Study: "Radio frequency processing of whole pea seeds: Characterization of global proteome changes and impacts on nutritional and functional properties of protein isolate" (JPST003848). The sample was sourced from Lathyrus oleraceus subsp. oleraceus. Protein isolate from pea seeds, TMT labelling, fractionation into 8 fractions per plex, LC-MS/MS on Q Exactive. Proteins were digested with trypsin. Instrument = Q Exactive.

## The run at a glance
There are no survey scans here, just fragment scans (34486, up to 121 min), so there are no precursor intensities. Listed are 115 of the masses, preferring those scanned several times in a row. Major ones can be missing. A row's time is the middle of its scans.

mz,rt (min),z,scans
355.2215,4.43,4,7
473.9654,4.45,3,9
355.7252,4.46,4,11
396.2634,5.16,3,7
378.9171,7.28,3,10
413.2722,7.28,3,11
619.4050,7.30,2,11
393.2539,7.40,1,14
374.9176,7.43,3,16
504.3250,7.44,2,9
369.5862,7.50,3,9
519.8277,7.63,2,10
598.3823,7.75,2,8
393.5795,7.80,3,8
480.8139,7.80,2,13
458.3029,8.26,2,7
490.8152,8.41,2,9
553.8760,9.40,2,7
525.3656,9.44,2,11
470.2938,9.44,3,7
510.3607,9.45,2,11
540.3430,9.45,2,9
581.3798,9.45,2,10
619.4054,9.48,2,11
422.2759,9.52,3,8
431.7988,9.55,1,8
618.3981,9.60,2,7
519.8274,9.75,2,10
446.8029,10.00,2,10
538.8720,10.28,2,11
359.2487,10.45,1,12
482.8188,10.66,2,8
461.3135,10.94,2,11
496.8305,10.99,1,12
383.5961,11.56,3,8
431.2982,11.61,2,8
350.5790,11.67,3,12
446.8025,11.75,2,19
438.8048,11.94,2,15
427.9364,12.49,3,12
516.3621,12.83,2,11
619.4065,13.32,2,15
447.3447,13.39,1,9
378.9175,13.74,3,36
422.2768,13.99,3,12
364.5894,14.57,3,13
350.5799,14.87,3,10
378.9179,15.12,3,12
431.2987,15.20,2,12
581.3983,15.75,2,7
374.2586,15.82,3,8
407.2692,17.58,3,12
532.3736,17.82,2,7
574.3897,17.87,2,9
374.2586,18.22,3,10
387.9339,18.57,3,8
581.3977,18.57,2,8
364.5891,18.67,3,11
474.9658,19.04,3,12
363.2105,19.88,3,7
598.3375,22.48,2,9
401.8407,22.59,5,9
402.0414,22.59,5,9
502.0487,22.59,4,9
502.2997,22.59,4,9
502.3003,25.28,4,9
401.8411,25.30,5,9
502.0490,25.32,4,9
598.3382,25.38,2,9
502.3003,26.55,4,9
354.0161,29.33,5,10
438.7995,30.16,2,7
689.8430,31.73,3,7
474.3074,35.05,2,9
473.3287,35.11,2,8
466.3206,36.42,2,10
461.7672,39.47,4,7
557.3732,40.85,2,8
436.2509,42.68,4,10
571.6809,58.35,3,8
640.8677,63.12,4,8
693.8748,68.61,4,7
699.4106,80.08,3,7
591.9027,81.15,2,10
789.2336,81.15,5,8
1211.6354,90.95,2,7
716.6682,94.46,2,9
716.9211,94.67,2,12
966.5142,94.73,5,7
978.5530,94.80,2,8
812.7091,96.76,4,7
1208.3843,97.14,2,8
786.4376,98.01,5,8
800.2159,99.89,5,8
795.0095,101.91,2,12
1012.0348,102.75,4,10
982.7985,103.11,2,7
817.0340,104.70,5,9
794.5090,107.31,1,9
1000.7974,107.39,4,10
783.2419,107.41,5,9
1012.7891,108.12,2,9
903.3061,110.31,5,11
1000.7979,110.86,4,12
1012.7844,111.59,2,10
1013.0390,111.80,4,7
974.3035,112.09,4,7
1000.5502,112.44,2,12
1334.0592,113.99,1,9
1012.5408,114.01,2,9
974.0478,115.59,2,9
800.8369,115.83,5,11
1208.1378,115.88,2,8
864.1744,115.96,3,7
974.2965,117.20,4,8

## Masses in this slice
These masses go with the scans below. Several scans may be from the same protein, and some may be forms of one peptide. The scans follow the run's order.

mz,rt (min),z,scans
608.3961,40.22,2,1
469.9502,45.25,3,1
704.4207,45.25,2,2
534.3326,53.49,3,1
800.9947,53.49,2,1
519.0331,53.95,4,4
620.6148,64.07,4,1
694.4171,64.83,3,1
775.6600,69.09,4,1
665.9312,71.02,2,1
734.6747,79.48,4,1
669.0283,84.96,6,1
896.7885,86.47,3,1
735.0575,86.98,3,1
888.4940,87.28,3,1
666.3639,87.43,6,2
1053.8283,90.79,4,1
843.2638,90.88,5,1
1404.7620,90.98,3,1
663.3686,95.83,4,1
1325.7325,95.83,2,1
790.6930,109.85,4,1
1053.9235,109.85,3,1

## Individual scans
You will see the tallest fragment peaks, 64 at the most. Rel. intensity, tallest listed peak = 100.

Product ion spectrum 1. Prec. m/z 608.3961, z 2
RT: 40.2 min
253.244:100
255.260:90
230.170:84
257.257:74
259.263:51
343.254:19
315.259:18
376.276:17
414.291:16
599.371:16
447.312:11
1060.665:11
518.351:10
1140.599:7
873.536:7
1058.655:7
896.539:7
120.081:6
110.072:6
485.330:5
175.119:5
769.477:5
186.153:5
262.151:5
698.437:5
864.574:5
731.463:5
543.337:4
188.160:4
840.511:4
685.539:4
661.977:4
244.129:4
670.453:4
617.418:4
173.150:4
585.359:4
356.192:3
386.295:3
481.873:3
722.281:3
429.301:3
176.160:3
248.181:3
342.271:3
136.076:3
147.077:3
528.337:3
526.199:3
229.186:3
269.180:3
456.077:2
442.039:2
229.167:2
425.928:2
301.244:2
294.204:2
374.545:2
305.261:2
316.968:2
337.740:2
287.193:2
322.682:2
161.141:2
Candidate: (tmt)-IAANVAAK(tmt)
Match probability: 0.99
Other contenders: none close
Fragment assignments: cleaved tag at 230.170; a1 at 315.259; b1 at 343.254; int(AANV) at 356.192; y1 at 376.276; a2 at 386.295; b2 at 414.291; y2-H2O at 429.301; y2 at 447.312; b3 at 485.330; y3 at 518.351; b4 at 599.371; y4 at 617.418; b5 at 698.437; y5 at 731.463; b6 at 769.477; b7 at 840.511; y7 at 873.536

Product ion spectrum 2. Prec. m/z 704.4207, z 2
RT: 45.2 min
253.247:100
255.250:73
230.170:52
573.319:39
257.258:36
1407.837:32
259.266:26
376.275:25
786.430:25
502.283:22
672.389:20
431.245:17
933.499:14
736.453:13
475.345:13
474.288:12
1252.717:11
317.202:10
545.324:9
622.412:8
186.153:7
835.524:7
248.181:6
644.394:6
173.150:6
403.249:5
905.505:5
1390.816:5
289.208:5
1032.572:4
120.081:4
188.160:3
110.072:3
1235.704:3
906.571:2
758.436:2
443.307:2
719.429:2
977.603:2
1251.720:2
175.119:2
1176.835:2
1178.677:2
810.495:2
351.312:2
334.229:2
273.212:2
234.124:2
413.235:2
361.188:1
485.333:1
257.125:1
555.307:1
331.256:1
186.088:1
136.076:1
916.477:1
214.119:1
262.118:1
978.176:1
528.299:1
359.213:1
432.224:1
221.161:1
Candidate: (tmt)-SNAAVNFVK(tmt)
Match probability: 0.99
Other contenders: none close
Fragment assignments: immonium F at 120.081; cleaved tag at 230.170; int(NAA) at 257.125; a1 at 289.208; b1 at 317.202; int(VNF) at 361.188; y1 at 376.275; a2 at 403.249; b2-H2O at 413.235; b2 at 431.245; int(AVNF) at 432.224; a3 at 474.288; y2 at 475.345; b3 at 502.283; a4 at 545.324; b4-H2O at 555.307; b4 at 573.319; y3 at 622.412; a5 at 644.394; b5 at 672.389; y4-NH3 at 719.429; y4 at 736.453; a6 at 758.436; b6 at 786.430; y5 at 835.524; a7 at 905.505; b7-NH3 at 916.477; b7 at 933.499; y7 at 977.603; b8 at 1032.572; precursor at 1407.837

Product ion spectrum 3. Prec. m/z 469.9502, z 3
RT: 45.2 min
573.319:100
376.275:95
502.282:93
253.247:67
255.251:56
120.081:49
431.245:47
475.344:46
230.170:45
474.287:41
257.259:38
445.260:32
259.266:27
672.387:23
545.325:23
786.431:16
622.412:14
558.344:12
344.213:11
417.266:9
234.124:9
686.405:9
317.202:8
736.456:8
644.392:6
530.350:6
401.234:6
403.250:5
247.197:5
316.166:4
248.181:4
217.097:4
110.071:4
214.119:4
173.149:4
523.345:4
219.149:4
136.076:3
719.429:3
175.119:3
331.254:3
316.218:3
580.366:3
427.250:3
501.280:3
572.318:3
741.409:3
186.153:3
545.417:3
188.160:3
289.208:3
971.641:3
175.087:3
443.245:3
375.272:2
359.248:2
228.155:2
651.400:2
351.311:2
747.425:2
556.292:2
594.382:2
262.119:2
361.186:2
Same neutral mass as scan 2, at another charge and at about the same time. Recurring here: scan 2's b3, b4, b5, b6, y1, y2, y3 and y4.
Candidate: (tmt)-SNAAVNFVK(tmt)
Match probability: 0.99
Other contenders: none close
Fragment assignments: immonium F at 120.081; int(VN) at 214.119; cleaved tag at 230.170; int(NF-CO) at 234.124; int(NF) at 262.119; a1 at 289.208; b1 at 317.202; y1-NH3 at 359.248; int(VNF) at 361.186; y1 at 376.275; a2 at 403.250; b2 at 431.245; a3 at 474.287; y2 at 475.344; b3 at 502.282; a4 at 545.325; b4-NH3 at 556.292; b4 at 573.319; y3 at 622.412; a5 at 644.392; b5 at 672.387; y4-NH3 at 719.429; y4 at 736.456; b6 at 786.431

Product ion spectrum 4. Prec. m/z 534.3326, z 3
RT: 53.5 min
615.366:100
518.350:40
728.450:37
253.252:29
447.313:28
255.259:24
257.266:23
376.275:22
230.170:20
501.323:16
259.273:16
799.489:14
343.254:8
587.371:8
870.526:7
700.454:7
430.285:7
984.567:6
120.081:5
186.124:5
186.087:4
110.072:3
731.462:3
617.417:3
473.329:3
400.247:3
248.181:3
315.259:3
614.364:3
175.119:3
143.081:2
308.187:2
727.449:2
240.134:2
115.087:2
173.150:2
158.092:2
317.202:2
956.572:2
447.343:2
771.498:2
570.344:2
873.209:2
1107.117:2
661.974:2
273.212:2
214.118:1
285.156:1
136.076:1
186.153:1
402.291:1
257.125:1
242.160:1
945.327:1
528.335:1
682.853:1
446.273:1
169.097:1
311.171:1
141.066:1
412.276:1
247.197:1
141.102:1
Compared with scan 1, the neutral mass is about 385.20 Da heavier. Shared peaks include that scan's b1, y1, y2, y3, y4 and y5. Moved by the same mass: that scan's b2 to 799.489 (b6 here), b3 to 870.526 (b7 here), b4 to 984.567 (b8 here).
Candidate: (tmt)-ISANIAANVAAK(tmt)
Match probability: 0.99
Other contenders: none close
Fragment assignments: int(AA-CO) at 115.087; int(AA) at 143.081; int(AN-CO) at 158.092; int(AN) at 186.087; int(NV-CO) at 186.124; int(NV) at 214.118; cleaved tag at 230.170; int(AAN) at 257.125; int(ANV) at 285.156; a1 at 315.259; b1 at 343.254; y1 at 376.275; a2 at 402.291; b2-H2O at 412.276; b2 at 430.285; y2 at 447.313; a3 at 473.329; b3 at 501.323; y3 at 518.350; a4 at 587.371; b4 at 615.366; y4 at 617.417; a5 at 700.454; b5 at 728.450; y5 at 731.462; b6 at 799.489; b7 at 870.526; a8 at 956.572; b8 at 984.567

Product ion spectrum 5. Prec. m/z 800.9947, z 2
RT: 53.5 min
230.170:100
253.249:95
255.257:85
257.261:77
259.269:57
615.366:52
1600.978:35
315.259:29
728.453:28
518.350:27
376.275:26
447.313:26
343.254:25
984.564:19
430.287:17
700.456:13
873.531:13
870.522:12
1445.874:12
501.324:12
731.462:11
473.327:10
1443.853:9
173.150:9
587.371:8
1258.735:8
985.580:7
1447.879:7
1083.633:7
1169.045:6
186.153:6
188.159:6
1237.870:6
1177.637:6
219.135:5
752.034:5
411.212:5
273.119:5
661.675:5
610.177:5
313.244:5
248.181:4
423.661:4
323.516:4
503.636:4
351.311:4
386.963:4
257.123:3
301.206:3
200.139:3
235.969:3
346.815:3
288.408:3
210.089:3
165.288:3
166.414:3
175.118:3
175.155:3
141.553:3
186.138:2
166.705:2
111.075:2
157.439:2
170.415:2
Same neutral mass as scan 4, in a different charge state and at about the same time. Recurring here: that scan's b4, b5, b7, b8, y1, y2, y3 and y5.
Candidate: (tmt)-ISANIAANVAAK(tmt)
Match probability: 0.99
Other contenders: none close
Fragment assignments: cleaved tag at 230.170; int(AAN) at 257.123; int(SAN) at 273.119; a1 at 315.259; b1 at 343.254; y1 at 376.275; b2 at 430.287; y2 at 447.313; a3 at 473.327; b3 at 501.324; y3 at 518.350; a4 at 587.371; b4 at 615.366; a5 at 700.456; b5 at 728.453; y5 at 731.462; b7 at 870.522; y7 at 873.531; b8 at 984.564; b9 at 1083.633; y11 at 1258.735; precursor at 1600.978

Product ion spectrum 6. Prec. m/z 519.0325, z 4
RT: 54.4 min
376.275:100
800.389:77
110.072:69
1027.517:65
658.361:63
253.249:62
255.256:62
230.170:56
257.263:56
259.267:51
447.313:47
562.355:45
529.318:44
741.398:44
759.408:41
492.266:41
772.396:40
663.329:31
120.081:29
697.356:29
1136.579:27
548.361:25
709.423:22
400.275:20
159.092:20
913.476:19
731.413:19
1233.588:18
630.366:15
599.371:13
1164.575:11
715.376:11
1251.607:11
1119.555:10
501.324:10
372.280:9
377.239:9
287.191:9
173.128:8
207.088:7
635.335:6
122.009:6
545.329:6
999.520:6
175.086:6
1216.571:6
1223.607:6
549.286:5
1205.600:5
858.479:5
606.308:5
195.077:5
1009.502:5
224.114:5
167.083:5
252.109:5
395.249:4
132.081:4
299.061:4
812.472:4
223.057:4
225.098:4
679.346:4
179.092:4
Candidate: (tmt)-FN(deam)GGGHINHSIFWK(tmt)
Match probability: 0.99
Other contenders: none close
Fragment assignments: immonium H at 110.072; immonium F at 120.081; immonium W at 159.092; int(HS-H2O) at 207.088; int(NH-CO) at 224.114; int(HS) at 225.098; cleaved tag at 230.170; int(NH) at 252.109; y1 at 376.275; b1 at 377.239; b2 at 492.266; y2-NH3 at 545.329; b3 at 549.286; y2 at 562.355; b4 at 606.308; a5 at 635.335; b5 at 663.329; y3 at 709.423; a6 at 772.396; b6 at 800.389; b7 at 913.476; a8 at 999.520; b8-H2O at 1009.502; b8 at 1027.517; a9 at 1136.579; b9 at 1164.575; a10 at 1223.607; b10-H2O at 1233.588; b10 at 1251.607

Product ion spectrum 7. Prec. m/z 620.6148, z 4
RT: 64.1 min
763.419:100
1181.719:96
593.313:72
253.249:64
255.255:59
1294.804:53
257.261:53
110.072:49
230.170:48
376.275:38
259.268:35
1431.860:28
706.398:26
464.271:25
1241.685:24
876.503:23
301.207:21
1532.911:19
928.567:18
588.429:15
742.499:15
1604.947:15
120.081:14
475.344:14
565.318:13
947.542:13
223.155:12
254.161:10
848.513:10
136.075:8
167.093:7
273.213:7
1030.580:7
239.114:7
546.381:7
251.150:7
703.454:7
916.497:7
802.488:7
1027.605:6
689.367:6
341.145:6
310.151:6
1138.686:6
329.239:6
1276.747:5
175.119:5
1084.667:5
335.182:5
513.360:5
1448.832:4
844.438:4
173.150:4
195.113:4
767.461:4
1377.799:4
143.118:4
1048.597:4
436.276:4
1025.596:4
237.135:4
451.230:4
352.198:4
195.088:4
Candidate: (tmt)-AYELGLATHLPRPQDLVK(tmt)
Match probability: 0.99
Other contenders: none close
Fragment assignments: immonium H at 110.072; immonium Y at 136.075; int(HL-CO) at 223.155; cleaved tag at 230.170; int(TH) at 239.114; int(HL) at 251.150; int(PR) at 254.161; a1 at 273.213; b1 at 301.207; int(ATH) at 310.151; int(PQD) at 341.145; int(THL) at 352.198; y1 at 376.275; a2 at 436.276; b2 at 464.271; y2 at 475.344; a3 at 565.318; y3 at 588.429; b3 at 593.313; y4 at 703.454; b4 at 706.398; b5 at 763.419; a6 at 848.513; b6 at 876.503; y6 at 928.567; b7 at 947.542; b8-H2O at 1030.580; b8 at 1048.597; y7 at 1084.667; y8 at 1181.719; y9 at 1294.804; y10 at 1431.860; y11 at 1532.911

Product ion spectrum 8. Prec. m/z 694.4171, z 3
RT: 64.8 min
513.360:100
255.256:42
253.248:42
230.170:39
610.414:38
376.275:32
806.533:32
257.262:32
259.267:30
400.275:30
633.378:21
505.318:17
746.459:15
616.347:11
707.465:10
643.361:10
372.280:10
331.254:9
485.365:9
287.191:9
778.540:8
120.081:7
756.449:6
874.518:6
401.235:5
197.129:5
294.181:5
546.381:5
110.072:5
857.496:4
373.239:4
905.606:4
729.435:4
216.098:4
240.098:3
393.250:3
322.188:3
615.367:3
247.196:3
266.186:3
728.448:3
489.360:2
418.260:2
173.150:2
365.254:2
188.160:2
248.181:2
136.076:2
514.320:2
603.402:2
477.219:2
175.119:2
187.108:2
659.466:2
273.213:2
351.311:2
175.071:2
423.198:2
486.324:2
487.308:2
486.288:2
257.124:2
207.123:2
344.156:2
Candidate: (tmt)-GLLPPVVSSQQLQEK(tmt)
Match probability: 0.99
Other contenders: none close
Fragment assignments: int(SS) at 175.071; int(VS) at 187.108; int(PV) at 197.129; int(SQ) at 216.098; cleaved tag at 230.170; int(QQ) at 257.124; b1 at 287.191; int(PPV) at 294.181; int(SQQ) at 344.156; a2 at 372.280; y1 at 376.275; int(PPVV) at 393.250; b2 at 400.275; a3 at 485.365; y2-H2O at 487.308; y2 at 505.318; b3 at 513.360; b4 at 610.414; y3-H2O at 615.367; y3-NH3 at 616.347; y3 at 633.378; b5 at 707.465; y4-H2O at 728.448; y4-NH3 at 729.435; y4 at 746.459; a6 at 778.540; b6 at 806.533; y5-NH3 at 857.496; y5 at 874.518; b7 at 905.606

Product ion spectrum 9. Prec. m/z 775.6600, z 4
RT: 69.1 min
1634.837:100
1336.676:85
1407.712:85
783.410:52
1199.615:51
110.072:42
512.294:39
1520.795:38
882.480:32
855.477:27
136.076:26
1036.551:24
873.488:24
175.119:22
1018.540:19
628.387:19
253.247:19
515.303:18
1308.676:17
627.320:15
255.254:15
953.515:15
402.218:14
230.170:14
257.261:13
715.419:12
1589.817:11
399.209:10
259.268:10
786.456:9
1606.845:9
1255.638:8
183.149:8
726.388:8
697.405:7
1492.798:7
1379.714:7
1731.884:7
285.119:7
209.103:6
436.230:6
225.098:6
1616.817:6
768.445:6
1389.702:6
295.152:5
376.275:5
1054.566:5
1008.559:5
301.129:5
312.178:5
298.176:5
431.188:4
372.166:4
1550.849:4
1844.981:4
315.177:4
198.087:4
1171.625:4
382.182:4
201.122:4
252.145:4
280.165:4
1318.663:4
Candidate: (tmt)-GDLLSASYYHAINPLSNTAVGVDISHR
Match probability: 0.99
Other contenders: none close
Fragment assignments: immonium H at 110.072; immonium Y at 136.076; y1 at 175.119; int(LS) at 201.122; int(HA) at 209.103; int(SH) at 225.098; cleaved tag at 230.170; int(PLS-H2O) at 280.165; y2-NH3 at 295.152; int(PLS) at 298.176; int(YH) at 301.129; y2 at 312.178; int(YHA) at 372.166; y3-NH3 at 382.182; y3 at 399.209; b2 at 402.218; int(HAIN) at 436.230; y4 at 512.294; b3 at 515.303; y5 at 627.320; b4 at 628.387; b5-H2O at 697.405; b5 at 715.419; y6 at 726.388; b6-H2O at 768.445; y7 at 783.410; b6 at 786.456; b7-H2O at 855.477; b7 at 873.488; y8 at 882.480; y9 at 953.515; a8 at 1008.559; b8-H2O at 1018.540; b8 at 1036.551; y10 at 1054.566; a9 at 1171.625; b9 at 1199.615; y12 at 1255.638; a10 at 1308.676; b10-H2O at 1318.663; b10 at 1336.676; a11 at 1379.714; b11-H2O at 1389.702; b11 at 1407.712; a12 at 1492.798; b12 at 1520.795; a13 at 1606.845; b13-H2O at 1616.817; b13 at 1634.837; b14 at 1731.884; b15 at 1844.981

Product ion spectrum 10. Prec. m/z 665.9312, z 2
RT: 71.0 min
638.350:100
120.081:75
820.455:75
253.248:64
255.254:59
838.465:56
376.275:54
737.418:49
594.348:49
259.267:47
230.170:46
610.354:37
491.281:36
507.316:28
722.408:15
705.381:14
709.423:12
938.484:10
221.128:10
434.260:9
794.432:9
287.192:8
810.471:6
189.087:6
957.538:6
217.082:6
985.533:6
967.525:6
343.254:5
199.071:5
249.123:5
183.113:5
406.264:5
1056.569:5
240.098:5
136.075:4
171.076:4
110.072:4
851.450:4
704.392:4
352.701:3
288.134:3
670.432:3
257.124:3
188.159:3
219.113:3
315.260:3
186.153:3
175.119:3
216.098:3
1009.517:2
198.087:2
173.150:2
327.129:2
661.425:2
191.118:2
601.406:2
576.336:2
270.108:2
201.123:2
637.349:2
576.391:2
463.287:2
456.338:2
Candidate: (tmt)-LIVDVWK(tmt)
Match probability: 0.80
Other contenders: (tmt)-LVLDEK(tmt)R - 0.05
Fragment assignments (first sequence): cleaved tag at 230.170; a1 at 315.260; b1 at 343.254; y1 at 376.275; b2 at 456.338; y3 at 661.425; b4 at 670.432
Looks chimeric with: (tmt)-GFGFVTFASEQSMK(tmt) (3+, m/z 665.35): b2 at 434.260; b3 at 491.281; y2 at 507.316; y3 at 594.348; b4 at 638.350; y4 at 722.408; b5 at 737.418; b6 at 838.465; y5 at 851.450; y6 at 938.484; b7 at 985.533; y7 at 1009.517; b8 at 1056.569

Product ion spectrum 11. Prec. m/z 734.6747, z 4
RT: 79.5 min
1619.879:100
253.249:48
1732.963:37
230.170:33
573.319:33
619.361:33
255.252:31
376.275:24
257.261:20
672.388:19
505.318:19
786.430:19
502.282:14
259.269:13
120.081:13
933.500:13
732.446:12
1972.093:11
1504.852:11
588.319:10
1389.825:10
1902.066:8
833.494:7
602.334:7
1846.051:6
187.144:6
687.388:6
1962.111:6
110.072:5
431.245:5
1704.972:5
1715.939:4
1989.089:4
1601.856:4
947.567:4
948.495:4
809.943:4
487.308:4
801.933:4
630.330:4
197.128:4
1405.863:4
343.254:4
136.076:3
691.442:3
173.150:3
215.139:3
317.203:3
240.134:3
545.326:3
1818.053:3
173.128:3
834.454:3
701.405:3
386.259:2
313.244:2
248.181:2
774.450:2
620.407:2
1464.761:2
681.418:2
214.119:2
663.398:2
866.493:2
Relative to scan 3, this peptide measures about 1527.84 Da heavier. Shared peaks include that scan's b1, b2, b3, b4, b5, b6 and y1.
Candidate: (tmt)-SNAAVNFVK(tmt)DDLIGSLTLNEK(tmt)
Match probability: 0.99
Other contenders: none close
Fragment assignments: immonium F at 120.081; int(LT-CO) at 187.144; int(LT-H2O) at 197.128; int(VN) at 214.119; int(LT) at 215.139; cleaved tag at 230.170; b1 at 317.203; y1 at 376.275; b2 at 431.245; y2-H2O at 487.308; b3 at 502.282; y2 at 505.318; a4 at 545.326; b4 at 573.319; int(K(tmt)DD) at 588.319; y3-NH3 at 602.334; y3 at 619.361; b5 at 672.388; int(VK(tmt)DD) at 687.388; int(K(tmt)DDL) at 701.405; y4 at 732.446; b6 at 786.430; b11-NH3++ at 801.933; y5 at 833.494; b7 at 933.500; b9 at 1389.825; b10 at 1504.852; b11-H2O at 1601.856; b11 at 1619.879; a12 at 1704.972; b12-NH3 at 1715.939; b12 at 1732.963; a13 at 1818.053; b13 at 1846.051; b15-H2O at 1972.093

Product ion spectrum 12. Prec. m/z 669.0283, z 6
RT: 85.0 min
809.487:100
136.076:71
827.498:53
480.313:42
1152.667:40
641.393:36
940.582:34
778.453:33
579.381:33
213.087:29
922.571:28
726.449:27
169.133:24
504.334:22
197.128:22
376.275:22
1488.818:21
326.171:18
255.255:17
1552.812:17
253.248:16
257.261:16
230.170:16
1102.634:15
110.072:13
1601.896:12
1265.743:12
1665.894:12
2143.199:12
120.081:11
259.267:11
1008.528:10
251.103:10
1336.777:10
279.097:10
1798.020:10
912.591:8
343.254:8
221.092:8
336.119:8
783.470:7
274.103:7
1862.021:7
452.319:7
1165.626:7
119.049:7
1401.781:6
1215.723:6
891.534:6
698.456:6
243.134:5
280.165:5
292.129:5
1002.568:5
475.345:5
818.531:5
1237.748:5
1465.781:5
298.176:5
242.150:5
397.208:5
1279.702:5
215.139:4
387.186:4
Candidate: (tmt)-LHVFTLPDLAYDYGALEPVISGEIM(ox)QIHHQK(tmt)
Match probability: 0.99
Other contenders: none close
Fragment assignments: immonium H at 110.072; immonium F at 120.081; immonium Y at 136.076; int(PV-CO) at 169.133; int(PV) at 197.128; int(PD) at 213.087; int(TL) at 215.139; int(YG) at 221.092; cleaved tag at 230.170; int(QI) at 242.150; int(LE) at 243.134; int(YD-CO) at 251.103; int(SGE) at 274.103; int(YD) at 279.097; int(YGA) at 292.129; int(LPD) at 326.171; int(DYG) at 336.119; b1 at 343.254; y1 at 376.275; int(ISGE) at 387.186; int(PDLA) at 397.208; a2 at 452.319; b2 at 480.313; y2 at 504.334; b3 at 579.381; y3 at 641.393; a4 at 698.456; b4 at 726.449; y4 at 778.453; b5-H2O at 809.487; b5 at 827.498; y5 at 891.534; a6 at 912.591; b6-H2O at 922.571; b6 at 940.582; y6-NH3 at 1002.568; y7-CH4SO at 1102.634; b8 at 1152.667; y8-CH4SO at 1215.723; a9 at 1237.748; b9 at 1265.743; y8 at 1279.702; b10 at 1336.777; y10-CH4SO at 1401.781; y10 at 1465.781; y11-CH4SO at 1488.818; y11 at 1552.812; y12-CH4SO at 1601.896; y12 at 1665.894; y14-CH4SO at 1798.020; y14 at 1862.021

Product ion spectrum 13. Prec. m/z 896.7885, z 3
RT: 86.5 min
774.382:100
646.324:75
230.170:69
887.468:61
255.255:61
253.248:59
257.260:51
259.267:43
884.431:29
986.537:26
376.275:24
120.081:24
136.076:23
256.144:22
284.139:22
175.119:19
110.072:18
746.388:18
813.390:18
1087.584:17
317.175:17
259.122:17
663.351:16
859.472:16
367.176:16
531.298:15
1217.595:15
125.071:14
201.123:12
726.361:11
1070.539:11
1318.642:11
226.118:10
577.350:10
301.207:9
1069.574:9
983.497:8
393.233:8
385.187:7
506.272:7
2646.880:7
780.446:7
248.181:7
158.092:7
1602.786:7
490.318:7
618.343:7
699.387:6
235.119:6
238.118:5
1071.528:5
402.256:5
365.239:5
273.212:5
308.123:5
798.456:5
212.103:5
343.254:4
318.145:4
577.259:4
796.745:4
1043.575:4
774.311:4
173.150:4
Candidate: (tmt)-ATEDQLVTPWTFSVASGYSLMR
Match probability: 0.99
Other contenders: none close
Fragment assignments: immonium F at 120.081; immonium Y at 136.076; y1-NH3 at 158.092; y1 at 175.119; int(VT) at 201.123; cleaved tag at 230.170; int(PW-CO) at 256.144; a1 at 273.212; int(PW) at 284.139; b1 at 301.207; int(SGY) at 308.123; int(TPW-H2O) at 367.176; int(TPW) at 385.187; b2 at 402.256; y4 at 506.272; b3 at 531.298; b4 at 646.324; y6 at 726.361; a5 at 746.388; b5 at 774.382; y7 at 813.390; a6 at 859.472; y8 at 884.431; b6 at 887.468; y9 at 983.497; b7 at 986.537; b8-H2O at 1069.574; y10 at 1070.539; b8 at 1087.584; y11 at 1217.595; y12 at 1318.642

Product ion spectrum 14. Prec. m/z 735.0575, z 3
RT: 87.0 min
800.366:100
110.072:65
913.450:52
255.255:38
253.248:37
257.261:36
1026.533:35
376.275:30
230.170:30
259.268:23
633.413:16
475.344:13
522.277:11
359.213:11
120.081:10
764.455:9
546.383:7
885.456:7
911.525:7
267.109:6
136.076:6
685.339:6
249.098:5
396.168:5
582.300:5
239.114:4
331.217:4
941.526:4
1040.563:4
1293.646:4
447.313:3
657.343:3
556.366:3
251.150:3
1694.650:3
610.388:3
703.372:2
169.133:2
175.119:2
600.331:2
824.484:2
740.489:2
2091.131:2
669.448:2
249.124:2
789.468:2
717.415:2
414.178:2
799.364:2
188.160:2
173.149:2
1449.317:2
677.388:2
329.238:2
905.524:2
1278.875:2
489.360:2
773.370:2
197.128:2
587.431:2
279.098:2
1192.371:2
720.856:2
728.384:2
Candidate: (tmt)-EYYDLLHEFMSAVK(tmt)
Match probability: 0.99
Other contenders: none close
Fragment assignments: immonium H at 110.072; immonium F at 120.081; immonium Y at 136.076; cleaved tag at 230.170; int(HE-CO) at 239.114; int(HE-H2O) at 249.098; int(LH) at 251.150; int(HE) at 267.109; int(YD) at 279.098; a1 at 331.217; b1 at 359.213; y1 at 376.275; int(HEF-H2O) at 396.168; int(HEF) at 414.178; y2 at 475.344; b2 at 522.277; y3 at 546.383; b7++ at 582.300; y4 at 633.413; a3 at 657.343; b3 at 685.339; y5 at 764.455; b4 at 800.366; a5 at 885.456; y6 at 911.525; b5 at 913.450; b6 at 1026.533; y7 at 1040.563

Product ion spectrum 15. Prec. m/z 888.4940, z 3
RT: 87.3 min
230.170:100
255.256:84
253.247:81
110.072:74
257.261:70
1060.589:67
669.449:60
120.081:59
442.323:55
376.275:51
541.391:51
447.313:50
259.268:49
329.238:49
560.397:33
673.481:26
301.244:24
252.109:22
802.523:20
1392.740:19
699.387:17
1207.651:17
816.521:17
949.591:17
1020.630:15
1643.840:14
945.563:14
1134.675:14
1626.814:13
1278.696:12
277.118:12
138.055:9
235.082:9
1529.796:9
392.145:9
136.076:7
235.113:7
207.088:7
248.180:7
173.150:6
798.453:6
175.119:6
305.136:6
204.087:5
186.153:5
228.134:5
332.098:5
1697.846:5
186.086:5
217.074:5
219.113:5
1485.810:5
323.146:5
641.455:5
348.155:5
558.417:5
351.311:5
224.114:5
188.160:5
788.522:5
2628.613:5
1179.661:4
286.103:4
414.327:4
Candidate: (tmt)-VLVQFEDFANHNAFELLAK(tmt)
Match probability: 0.99
Other contenders: none close
Fragment assignments: immonium H at 110.072; immonium F at 120.081; int(AN) at 186.086; int(FA) at 219.113; int(NH-CO) at 224.114; int(VQ) at 228.134; cleaved tag at 230.170; int(NH) at 252.109; int(FE) at 277.118; a1 at 301.244; int(ANH) at 323.146; b1 at 329.238; int(AFE) at 348.155; y1 at 376.275; int(FED) at 392.145; a2 at 414.327; b2 at 442.323; y2 at 447.313; b3 at 541.391; y3 at 560.397; a4 at 641.455; b4 at 669.449; y4 at 673.481; a5 at 788.522; y5 at 802.523; b5 at 816.521; b6 at 945.563; y6 at 949.591; y7 at 1020.630; b7 at 1060.589; y8 at 1134.675; a8 at 1179.661; b8 at 1207.651; b9 at 1278.696; b10 at 1392.740; b11 at 1529.796; b12-NH3 at 1626.814; b12 at 1643.840; b13-NH3 at 1697.846

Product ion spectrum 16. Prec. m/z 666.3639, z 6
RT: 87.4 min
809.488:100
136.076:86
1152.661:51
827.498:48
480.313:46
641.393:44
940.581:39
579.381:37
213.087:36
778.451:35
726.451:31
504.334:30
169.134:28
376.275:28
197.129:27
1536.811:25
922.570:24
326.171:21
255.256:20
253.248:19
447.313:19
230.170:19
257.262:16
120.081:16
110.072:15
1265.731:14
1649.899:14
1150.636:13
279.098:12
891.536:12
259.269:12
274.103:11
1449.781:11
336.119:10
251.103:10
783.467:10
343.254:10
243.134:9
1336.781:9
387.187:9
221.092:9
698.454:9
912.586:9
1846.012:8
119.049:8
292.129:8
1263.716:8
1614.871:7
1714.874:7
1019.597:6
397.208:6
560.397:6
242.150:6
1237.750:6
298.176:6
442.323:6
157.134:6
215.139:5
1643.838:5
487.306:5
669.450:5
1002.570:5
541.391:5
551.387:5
Against scan 12, the neutral mass is about 15.99 Da lighter. The peaks in common include scan 12's b6, b8, b10, y1, y2, y3, y4 and y5. Moved by the same mass: that scan's y8 to 1263.716, y10 to 1449.781, y11 to 1536.811, y12 to 1649.899, y14 to 1846.012.
Candidate: (tmt)-LHVFTLPDLAYDYGALEPVISGEIMQIHHQK(tmt)
Match probability: 0.99
Other contenders: none close
Fragment assignments: immonium H at 110.072; immonium F at 120.081; immonium Y at 136.076; int(PV-CO) at 169.134; int(PV) at 197.129; int(PD) at 213.087; int(TL) at 215.139; int(YG) at 221.092; cleaved tag at 230.170; int(QI) at 242.150; int(LE) at 243.134; int(YD-CO) at 251.103; int(SGE) at 274.103; int(YD) at 279.098; int(YGA) at 292.129; int(LPD) at 326.171; int(DYG) at 336.119; b1 at 343.254; y1 at 376.275; int(ISGE) at 387.187; int(PDLA) at 397.208; b2 at 480.313; y2-NH3 at 487.306; y2 at 504.334; a3 at 551.387; b3 at 579.381; y3 at 641.393; a4 at 698.454; b4 at 726.451; y4 at 778.451; b5-H2O at 809.488; b5 at 827.498; y5 at 891.536; a6 at 912.586; b6-H2O at 922.570; b6 at 940.581; y6-NH3 at 1002.570; y6 at 1019.597; y7 at 1150.636; b8 at 1152.661; y8 at 1263.716; b10 at 1336.781; y10 at 1449.781; y11 at 1536.811; b12 at 1614.871; y12 at 1649.899; y14 at 1846.012

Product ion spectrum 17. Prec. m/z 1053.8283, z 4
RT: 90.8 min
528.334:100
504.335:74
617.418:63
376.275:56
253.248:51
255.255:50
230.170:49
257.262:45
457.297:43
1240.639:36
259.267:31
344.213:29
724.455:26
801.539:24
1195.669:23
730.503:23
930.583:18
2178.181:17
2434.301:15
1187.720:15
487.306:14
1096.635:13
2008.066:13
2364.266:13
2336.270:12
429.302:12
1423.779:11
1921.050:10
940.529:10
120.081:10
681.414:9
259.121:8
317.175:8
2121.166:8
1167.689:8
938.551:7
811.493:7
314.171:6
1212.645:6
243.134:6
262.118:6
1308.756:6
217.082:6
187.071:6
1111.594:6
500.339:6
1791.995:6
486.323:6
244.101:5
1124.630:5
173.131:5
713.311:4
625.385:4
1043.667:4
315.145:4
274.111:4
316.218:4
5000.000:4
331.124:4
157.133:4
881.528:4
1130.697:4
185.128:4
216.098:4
Candidate: (tmt)-NLAPVSEGGGEPPK(tmt)ESLGWAIDTNFGSLEALIQK(tmt)
Match probability: 0.99
Other contenders: none close
Fragment assignments: immonium F at 120.081; int(LA-CO) at 157.133; int(LA) at 185.128; int(EG) at 187.071; int(TN) at 216.098; int(SE) at 217.082; cleaved tag at 230.170; int(LE) at 243.134; int(NF) at 262.118; int(LEA) at 314.171; int(GWA) at 315.145; a1 at 316.218; int(DTN) at 331.124; b1 at 344.213; y1 at 376.275; a2 at 429.302; b2 at 457.297; y2-H2O at 486.323; y2-NH3 at 487.306; a3 at 500.339; y2 at 504.335; b3 at 528.334; y3 at 617.418; b4 at 625.385; int(EPPK(tmt)) at 681.414; b5 at 724.455; y4 at 730.503; y5 at 801.539; b6 at 811.493; int(PPK(tmt)ESL) at 881.528; y6 at 930.583; b7 at 940.529; y7 at 1043.667; b10 at 1111.594; y8 at 1130.697; y9 at 1187.720; a11 at 1212.645; b11 at 1240.639; b14 at 1791.995; b15 at 1921.050; b16 at 2008.066; b17 at 2121.166; b18 at 2178.181; a19 at 2336.270; b19 at 2364.266

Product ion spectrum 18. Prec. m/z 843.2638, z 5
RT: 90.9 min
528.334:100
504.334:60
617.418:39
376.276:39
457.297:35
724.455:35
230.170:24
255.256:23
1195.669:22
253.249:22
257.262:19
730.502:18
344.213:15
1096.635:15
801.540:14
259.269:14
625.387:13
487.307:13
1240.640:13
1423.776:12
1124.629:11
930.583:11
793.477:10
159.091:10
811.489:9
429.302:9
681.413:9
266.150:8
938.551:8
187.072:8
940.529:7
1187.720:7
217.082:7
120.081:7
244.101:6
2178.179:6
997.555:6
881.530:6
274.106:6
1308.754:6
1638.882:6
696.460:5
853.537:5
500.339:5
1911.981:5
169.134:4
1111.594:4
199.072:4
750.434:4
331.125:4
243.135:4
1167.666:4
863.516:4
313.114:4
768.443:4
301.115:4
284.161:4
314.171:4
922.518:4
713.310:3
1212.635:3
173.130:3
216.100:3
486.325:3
Same neutral mass as scan 17, at another charge and at about the same time. The peaks in common include scan 17's b18, y1, y2, y3, y4, y5, y6 and y9.
Candidate: (tmt)-NLAPVSEGGGEPPK(tmt)ESLGWAIDTNFGSLEALIQK(tmt)
Match probability: 0.99
Other contenders: none close
Fragment assignments: immonium F at 120.081; immonium W at 159.091; int(EG) at 187.072; int(SE-H2O) at 199.072; int(TN) at 216.100; int(SE) at 217.082; cleaved tag at 230.170; int(LE) at 243.135; int(PVS-H2O) at 266.150; int(PVS) at 284.161; int(EGGG) at 301.115; int(DTN-H2O) at 313.114; int(LEA) at 314.171; int(DTN) at 331.125; b1 at 344.213; y1 at 376.276; a2 at 429.302; b2 at 457.297; y2-H2O at 486.325; y2-NH3 at 487.307; a3 at 500.339; y2 at 504.334; b3 at 528.334; y3 at 617.418; b4 at 625.387; int(EPPK(tmt)) at 681.413; a5 at 696.460; b5 at 724.455; y4 at 730.502; int(PPK(tmt)ES) at 768.443; b6-H2O at 793.477; y5 at 801.540; b6 at 811.489; int(PPK(tmt)ESL) at 881.530; b7-H2O at 922.518; y6 at 930.583; b7 at 940.529; b8 at 997.555; b10 at 1111.594; y9 at 1187.720; a11 at 1212.635; b11 at 1240.640; b18 at 2178.179

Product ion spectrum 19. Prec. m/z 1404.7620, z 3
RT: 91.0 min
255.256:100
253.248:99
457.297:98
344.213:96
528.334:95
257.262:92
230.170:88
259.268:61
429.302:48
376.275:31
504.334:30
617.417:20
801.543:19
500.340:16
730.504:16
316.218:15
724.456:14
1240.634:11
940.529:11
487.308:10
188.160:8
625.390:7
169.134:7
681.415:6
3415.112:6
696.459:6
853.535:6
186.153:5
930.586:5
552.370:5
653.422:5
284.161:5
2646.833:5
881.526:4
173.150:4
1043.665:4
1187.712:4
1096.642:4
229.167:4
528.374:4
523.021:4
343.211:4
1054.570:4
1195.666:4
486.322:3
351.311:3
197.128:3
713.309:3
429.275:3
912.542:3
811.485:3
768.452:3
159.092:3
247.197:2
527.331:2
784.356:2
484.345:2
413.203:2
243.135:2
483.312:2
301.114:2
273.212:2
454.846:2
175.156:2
The same neutral mass as scan 18, in a different charge state and at about the same time. The peaks in common include that scan's b11, y1, y2, y3, y4, y5, y6 and y9.
Candidate: (tmt)-NLAPVSEGGGEPPK(tmt)ESLGWAIDTNFGSLEALIQK(tmt)
Match probability: 0.99
Other contenders: none close
Fragment assignments: immonium W at 159.092; int(PV-CO) at 169.134; int(PV) at 197.128; cleaved tag at 230.170; int(LE) at 243.135; int(PVS) at 284.161; int(EGGG) at 301.114; a1 at 316.218; b1 at 344.213; y1 at 376.275; int(PVSE) at 413.203; a2 at 429.302; b2 at 457.297; y2-H2O at 486.322; y2-NH3 at 487.308; a3 at 500.340; y2 at 504.334; b3 at 528.334; int(PPK(tmt)) at 552.370; y3 at 617.417; b4 at 625.390; int(EPPK(tmt)) at 681.415; a5 at 696.459; b5 at 724.456; y4 at 730.504; y5 at 801.543; b6 at 811.485; int(PPK(tmt)ESL) at 881.526; y6 at 930.586; b7 at 940.529; y7 at 1043.665; b9 at 1054.570; y9 at 1187.712; b11 at 1240.634

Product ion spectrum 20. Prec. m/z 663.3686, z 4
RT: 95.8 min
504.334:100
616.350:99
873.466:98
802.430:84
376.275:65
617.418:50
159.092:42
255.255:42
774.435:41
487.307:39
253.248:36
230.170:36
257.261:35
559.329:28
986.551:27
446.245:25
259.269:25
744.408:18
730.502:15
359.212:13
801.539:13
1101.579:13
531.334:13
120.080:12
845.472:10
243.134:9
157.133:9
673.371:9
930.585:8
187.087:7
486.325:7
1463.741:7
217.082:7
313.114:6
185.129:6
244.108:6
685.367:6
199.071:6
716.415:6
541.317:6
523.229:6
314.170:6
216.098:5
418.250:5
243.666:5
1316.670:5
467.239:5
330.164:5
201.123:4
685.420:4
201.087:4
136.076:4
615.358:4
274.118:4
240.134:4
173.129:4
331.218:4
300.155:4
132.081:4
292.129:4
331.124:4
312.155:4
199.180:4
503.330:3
Relative to scan 19, the neutral mass is about 1561.82 Da lighter. Recurring here: scan 19's y1, y2, y3, y4, y5 and y6.
Candidate: (tmt)-ESLGWAIDTNFGSLEALIQK(tmt)
Match probability: 0.99
Other contenders: none close
Fragment assignments: immonium F at 120.080; int(AI-CO) at 157.133; immonium W at 159.092; int(SL-CO) at 173.129; int(AI) at 185.129; int(DT-H2O) at 199.071; int(EA) at 201.087; int(SL) at 201.123; int(TN) at 216.098; int(DT) at 217.082; cleaved tag at 230.170; int(LE) at 243.134; int(GW) at 244.108; int(FGS-H2O) at 274.118; int(FGS) at 292.129; int(AID) at 300.155; int(IDT-H2O) at 312.155; int(DTN-H2O) at 313.114; int(LEA) at 314.170; int(IDT) at 330.164; int(DTN) at 331.124; a1 at 331.218; b1 at 359.212; y1 at 376.275; a2 at 418.250; b2 at 446.245; y2-H2O at 486.325; y2-NH3 at 487.307; y2 at 504.334; a3 at 531.334; b3-H2O at 541.317; b3 at 559.329; b4 at 616.350; y3 at 617.418; y4 at 730.502; a5 at 774.435; y5 at 801.539; b5 at 802.430; a6 at 845.472; b6 at 873.466; y6 at 930.585; b7 at 986.551; b8 at 1101.579; b10 at 1316.670; b11 at 1463.741

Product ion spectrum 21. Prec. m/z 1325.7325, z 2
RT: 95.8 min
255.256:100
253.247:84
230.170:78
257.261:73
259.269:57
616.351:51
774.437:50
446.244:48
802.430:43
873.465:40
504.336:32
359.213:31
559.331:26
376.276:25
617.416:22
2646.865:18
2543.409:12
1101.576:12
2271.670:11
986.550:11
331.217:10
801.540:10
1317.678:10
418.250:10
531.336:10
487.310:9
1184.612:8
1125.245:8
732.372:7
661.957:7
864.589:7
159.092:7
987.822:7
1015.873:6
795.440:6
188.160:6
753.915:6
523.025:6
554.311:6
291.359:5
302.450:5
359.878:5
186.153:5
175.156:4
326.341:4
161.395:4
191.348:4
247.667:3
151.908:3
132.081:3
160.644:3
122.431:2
Same neutral mass as scan 20, in a different charge state and at about the same time. The peaks in common include scan 20's b5, b6, b7, b8, y1, y2, y3 and y5.
Candidate: (tmt)-ESLGWAIDTNFGSLEALIQK(tmt)
Match probability: 0.99
Other contenders: none close
Fragment assignments: immonium W at 159.092; cleaved tag at 230.170; a1 at 331.217; b1 at 359.213; y1 at 376.276; a2 at 418.250; b2 at 446.244; y2-NH3 at 487.310; y2 at 504.336; a3 at 531.336; b3 at 559.331; b4 at 616.351; y3 at 617.416; a5 at 774.437; y5 at 801.540; b5 at 802.430; b6 at 873.465; b7 at 986.550; b8 at 1101.576; b9-H2O at 1184.612

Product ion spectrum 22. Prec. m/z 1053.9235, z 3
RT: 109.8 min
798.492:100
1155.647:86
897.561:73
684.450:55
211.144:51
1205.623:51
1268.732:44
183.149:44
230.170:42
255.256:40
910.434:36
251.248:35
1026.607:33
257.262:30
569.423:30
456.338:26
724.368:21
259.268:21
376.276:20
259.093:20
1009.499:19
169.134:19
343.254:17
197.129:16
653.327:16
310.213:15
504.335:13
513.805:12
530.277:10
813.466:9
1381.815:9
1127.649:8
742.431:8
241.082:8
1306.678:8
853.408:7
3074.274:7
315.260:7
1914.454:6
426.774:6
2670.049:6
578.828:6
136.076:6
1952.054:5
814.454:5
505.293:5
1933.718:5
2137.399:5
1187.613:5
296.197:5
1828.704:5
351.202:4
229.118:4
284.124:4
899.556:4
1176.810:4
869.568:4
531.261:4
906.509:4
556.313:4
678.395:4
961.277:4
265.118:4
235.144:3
Candidate: [+229.1629]-LLIDNVEELLPIVYTPVVGEAC[+45.9877]QK[+229.1629]
Match probability: 0.90
Other contenders: none close
Fragment assignments: immonium Y at 136.076; int(PV-CO) at 169.134; int(LP-CO) at 183.149; int(PV) at 197.129; int(LP) at 211.144; int(ID) at 229.118; cleaved tag at 230.170; int(EE-H2O) at 241.082; int(EE) at 259.093; int(YT) at 265.118; int(PVV) at 296.197; int(PIV) at 310.213; a1 at 315.260; b1 at 343.254; y1 at 376.276; b2 at 456.338; y2 at 504.335; b3 at 569.423; y3 at 653.327; b4 at 684.450; y4 at 724.368; b5 at 798.492; y5 at 853.408; a6 at 869.568; b6 at 897.561; y6 at 910.434; y7 at 1009.499; b7 at 1026.607; a8 at 1127.649; b8 at 1155.647; y9-H2O at 1187.613; y9 at 1205.623; b9 at 1268.732; y10 at 1306.678; b10 at 1381.815

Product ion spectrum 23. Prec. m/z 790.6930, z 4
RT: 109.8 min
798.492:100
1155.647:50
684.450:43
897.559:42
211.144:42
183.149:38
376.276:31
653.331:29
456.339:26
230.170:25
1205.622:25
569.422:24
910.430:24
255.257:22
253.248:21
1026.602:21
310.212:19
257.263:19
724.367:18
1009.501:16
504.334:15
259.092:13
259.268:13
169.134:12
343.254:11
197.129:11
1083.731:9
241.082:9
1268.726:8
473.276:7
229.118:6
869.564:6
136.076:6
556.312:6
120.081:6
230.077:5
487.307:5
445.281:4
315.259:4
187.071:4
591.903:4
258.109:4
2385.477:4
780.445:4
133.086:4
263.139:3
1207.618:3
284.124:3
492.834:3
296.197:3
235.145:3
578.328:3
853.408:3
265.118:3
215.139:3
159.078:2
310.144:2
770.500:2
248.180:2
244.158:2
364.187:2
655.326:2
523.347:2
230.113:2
The same neutral mass as scan 22, at another charge and at about the same time. The peaks in common include scan 22's y1, y2, y3, y4, y5, y6, y7 and y9.
Candidate: [+229.1629]-LLIDNVEELLPIVYTPVVGEAC[+45.9877]QK[+229.1629]
Match probability: 0.90
Other contenders: none close
Fragment assignments: immonium Y at 136.076; int(GE-CO) at 159.078; int(PV-CO) at 169.134; int(LP-CO) at 183.149; int(GE) at 187.071; int(PV) at 197.129; int(LP) at 211.144; int(ID) at 229.118; int(DN) at 230.077; cleaved tag at 230.170; int(VY-CO) at 235.145; int(EE-H2O) at 241.082; y2-NH3++ at 244.158; int(GEA) at 258.109; int(EE) at 259.092; int(VY) at 263.139; int(YT) at 265.118; int(PVV) at 296.197; int(PIV) at 310.212; a1 at 315.259; b1 at 343.254; int(VYT) at 364.187; y1 at 376.276; b2 at 456.339; int(PIVY) at 473.276; y2-NH3 at 487.307; y2 at 504.334; b3 at 569.422; y3 at 653.331; b4 at 684.450; y4 at 724.367; a5 at 770.500; b5 at 798.492; y5 at 853.408; a6 at 869.564; b6 at 897.559; y6 at 910.430; y7 at 1009.501; b7 at 1026.602; b8 at 1155.647; y9 at 1205.622; b9 at 1268.726

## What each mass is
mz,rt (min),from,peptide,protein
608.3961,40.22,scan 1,(tmt)-IAANVAAK(tmt),Malic enzyme (A0A9D4ZTM9)
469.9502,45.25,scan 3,(tmt)-SNAAVNFVK(tmt),POR1
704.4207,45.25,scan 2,(tmt)-SNAAVNFVK(tmt),POR1
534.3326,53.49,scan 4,(tmt)-ISANIAANVAAK(tmt),Malic enzyme (A0A9D4ZTM9)
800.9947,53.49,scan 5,(tmt)-ISANIAANVAAK(tmt),Malic enzyme (A0A9D4ZTM9)
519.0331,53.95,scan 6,(tmt)-FN(deam)GGGHINHSIFWK(tmt),SODA
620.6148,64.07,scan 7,(tmt)-AYELGLATHLPRPQDLVK(tmt),Malic enzyme (A0A9D4ZTM9)
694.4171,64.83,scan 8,(tmt)-GLLPPVVSSQQLQEK(tmt),Malic enzyme (A0A9D4ZTM9)
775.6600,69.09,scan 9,(tmt)-GDLLSASYYHAINPLSNTAVGVDISHR,POR1
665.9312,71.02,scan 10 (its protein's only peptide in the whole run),(tmt)-LIVDVWK(tmt) (uncertain),"Glycosyltransferase (A0A9D5BI63), if the peptide is right (rests on one peptide)"
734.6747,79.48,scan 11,(tmt)-SNAAVNFVK(tmt)DDLIGSLTLNEK(tmt),POR1
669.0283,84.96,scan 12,(tmt)-LHVFTLPDLAYDYGALEPVISGEIM(ox)QIHHQK(tmt),SODA
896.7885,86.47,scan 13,(tmt)-ATEDQLVTPWTFSVASGYSLMR,Malic enzyme (A0A9D4ZTM9)
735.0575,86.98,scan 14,(tmt)-EYYDLLHEFMSAVK(tmt),Malic enzyme (A0A9D4ZTM9)
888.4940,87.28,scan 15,(tmt)-VLVQFEDFANHNAFELLAK(tmt),Malic enzyme (A0A9D4ZTM9)
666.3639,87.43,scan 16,(tmt)-LHVFTLPDLAYDYGALEPVISGEIMQIHHQK(tmt),SODA
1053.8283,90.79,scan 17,(tmt)-NLAPVSEGGGEPPK(tmt)ESLGWAIDTNFGSLEALIQK(tmt),SODA
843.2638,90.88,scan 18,(tmt)-NLAPVSEGGGEPPK(tmt)ESLGWAIDTNFGSLEALIQK(tmt),SODA
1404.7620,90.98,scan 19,(tmt)-NLAPVSEGGGEPPK(tmt)ESLGWAIDTNFGSLEALIQK(tmt),SODA
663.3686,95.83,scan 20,(tmt)-ESLGWAIDTNFGSLEALIQK(tmt),SODA
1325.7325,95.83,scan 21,(tmt)-ESLGWAIDTNFGSLEALIQK(tmt),SODA
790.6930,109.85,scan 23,[+229.1629]-LLIDNVEELLPIVYTPVVGEAC[+45.9877]QK[+229.1629],Malic enzyme (A0A9D4ZTM9)
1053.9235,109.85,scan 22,[+229.1629]-LLIDNVEELLPIVYTPVVGEAC[+45.9877]QK[+229.1629],Malic enzyme (A0A9D4ZTM9)

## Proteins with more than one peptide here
- Scans 1, 4, 5, 7, 8, 13, 14, 15, 22 and 23: 8 peptides of Malic enzyme (KIW84_070459, A0A9D4ZTM9). These scans cover residues 36-57, 79-93, 154-177, 285-298, 305-323 and 575-604 of its 619 residues.
- Scans 2, 3, 9 and 11: 3 peptides of Outer plastidial membrane protein porin (POR1, P42054). These scans cover residues 158-205 of its 276 residues.
- Scans 6, 12, 16, 17, 18, 19, 20 and 21: 4 peptides of Superoxide dismutase [Mn], mitochondrial (SODA, P27084). These scans cover residues 37-67 and 104-151 of its 233 residues.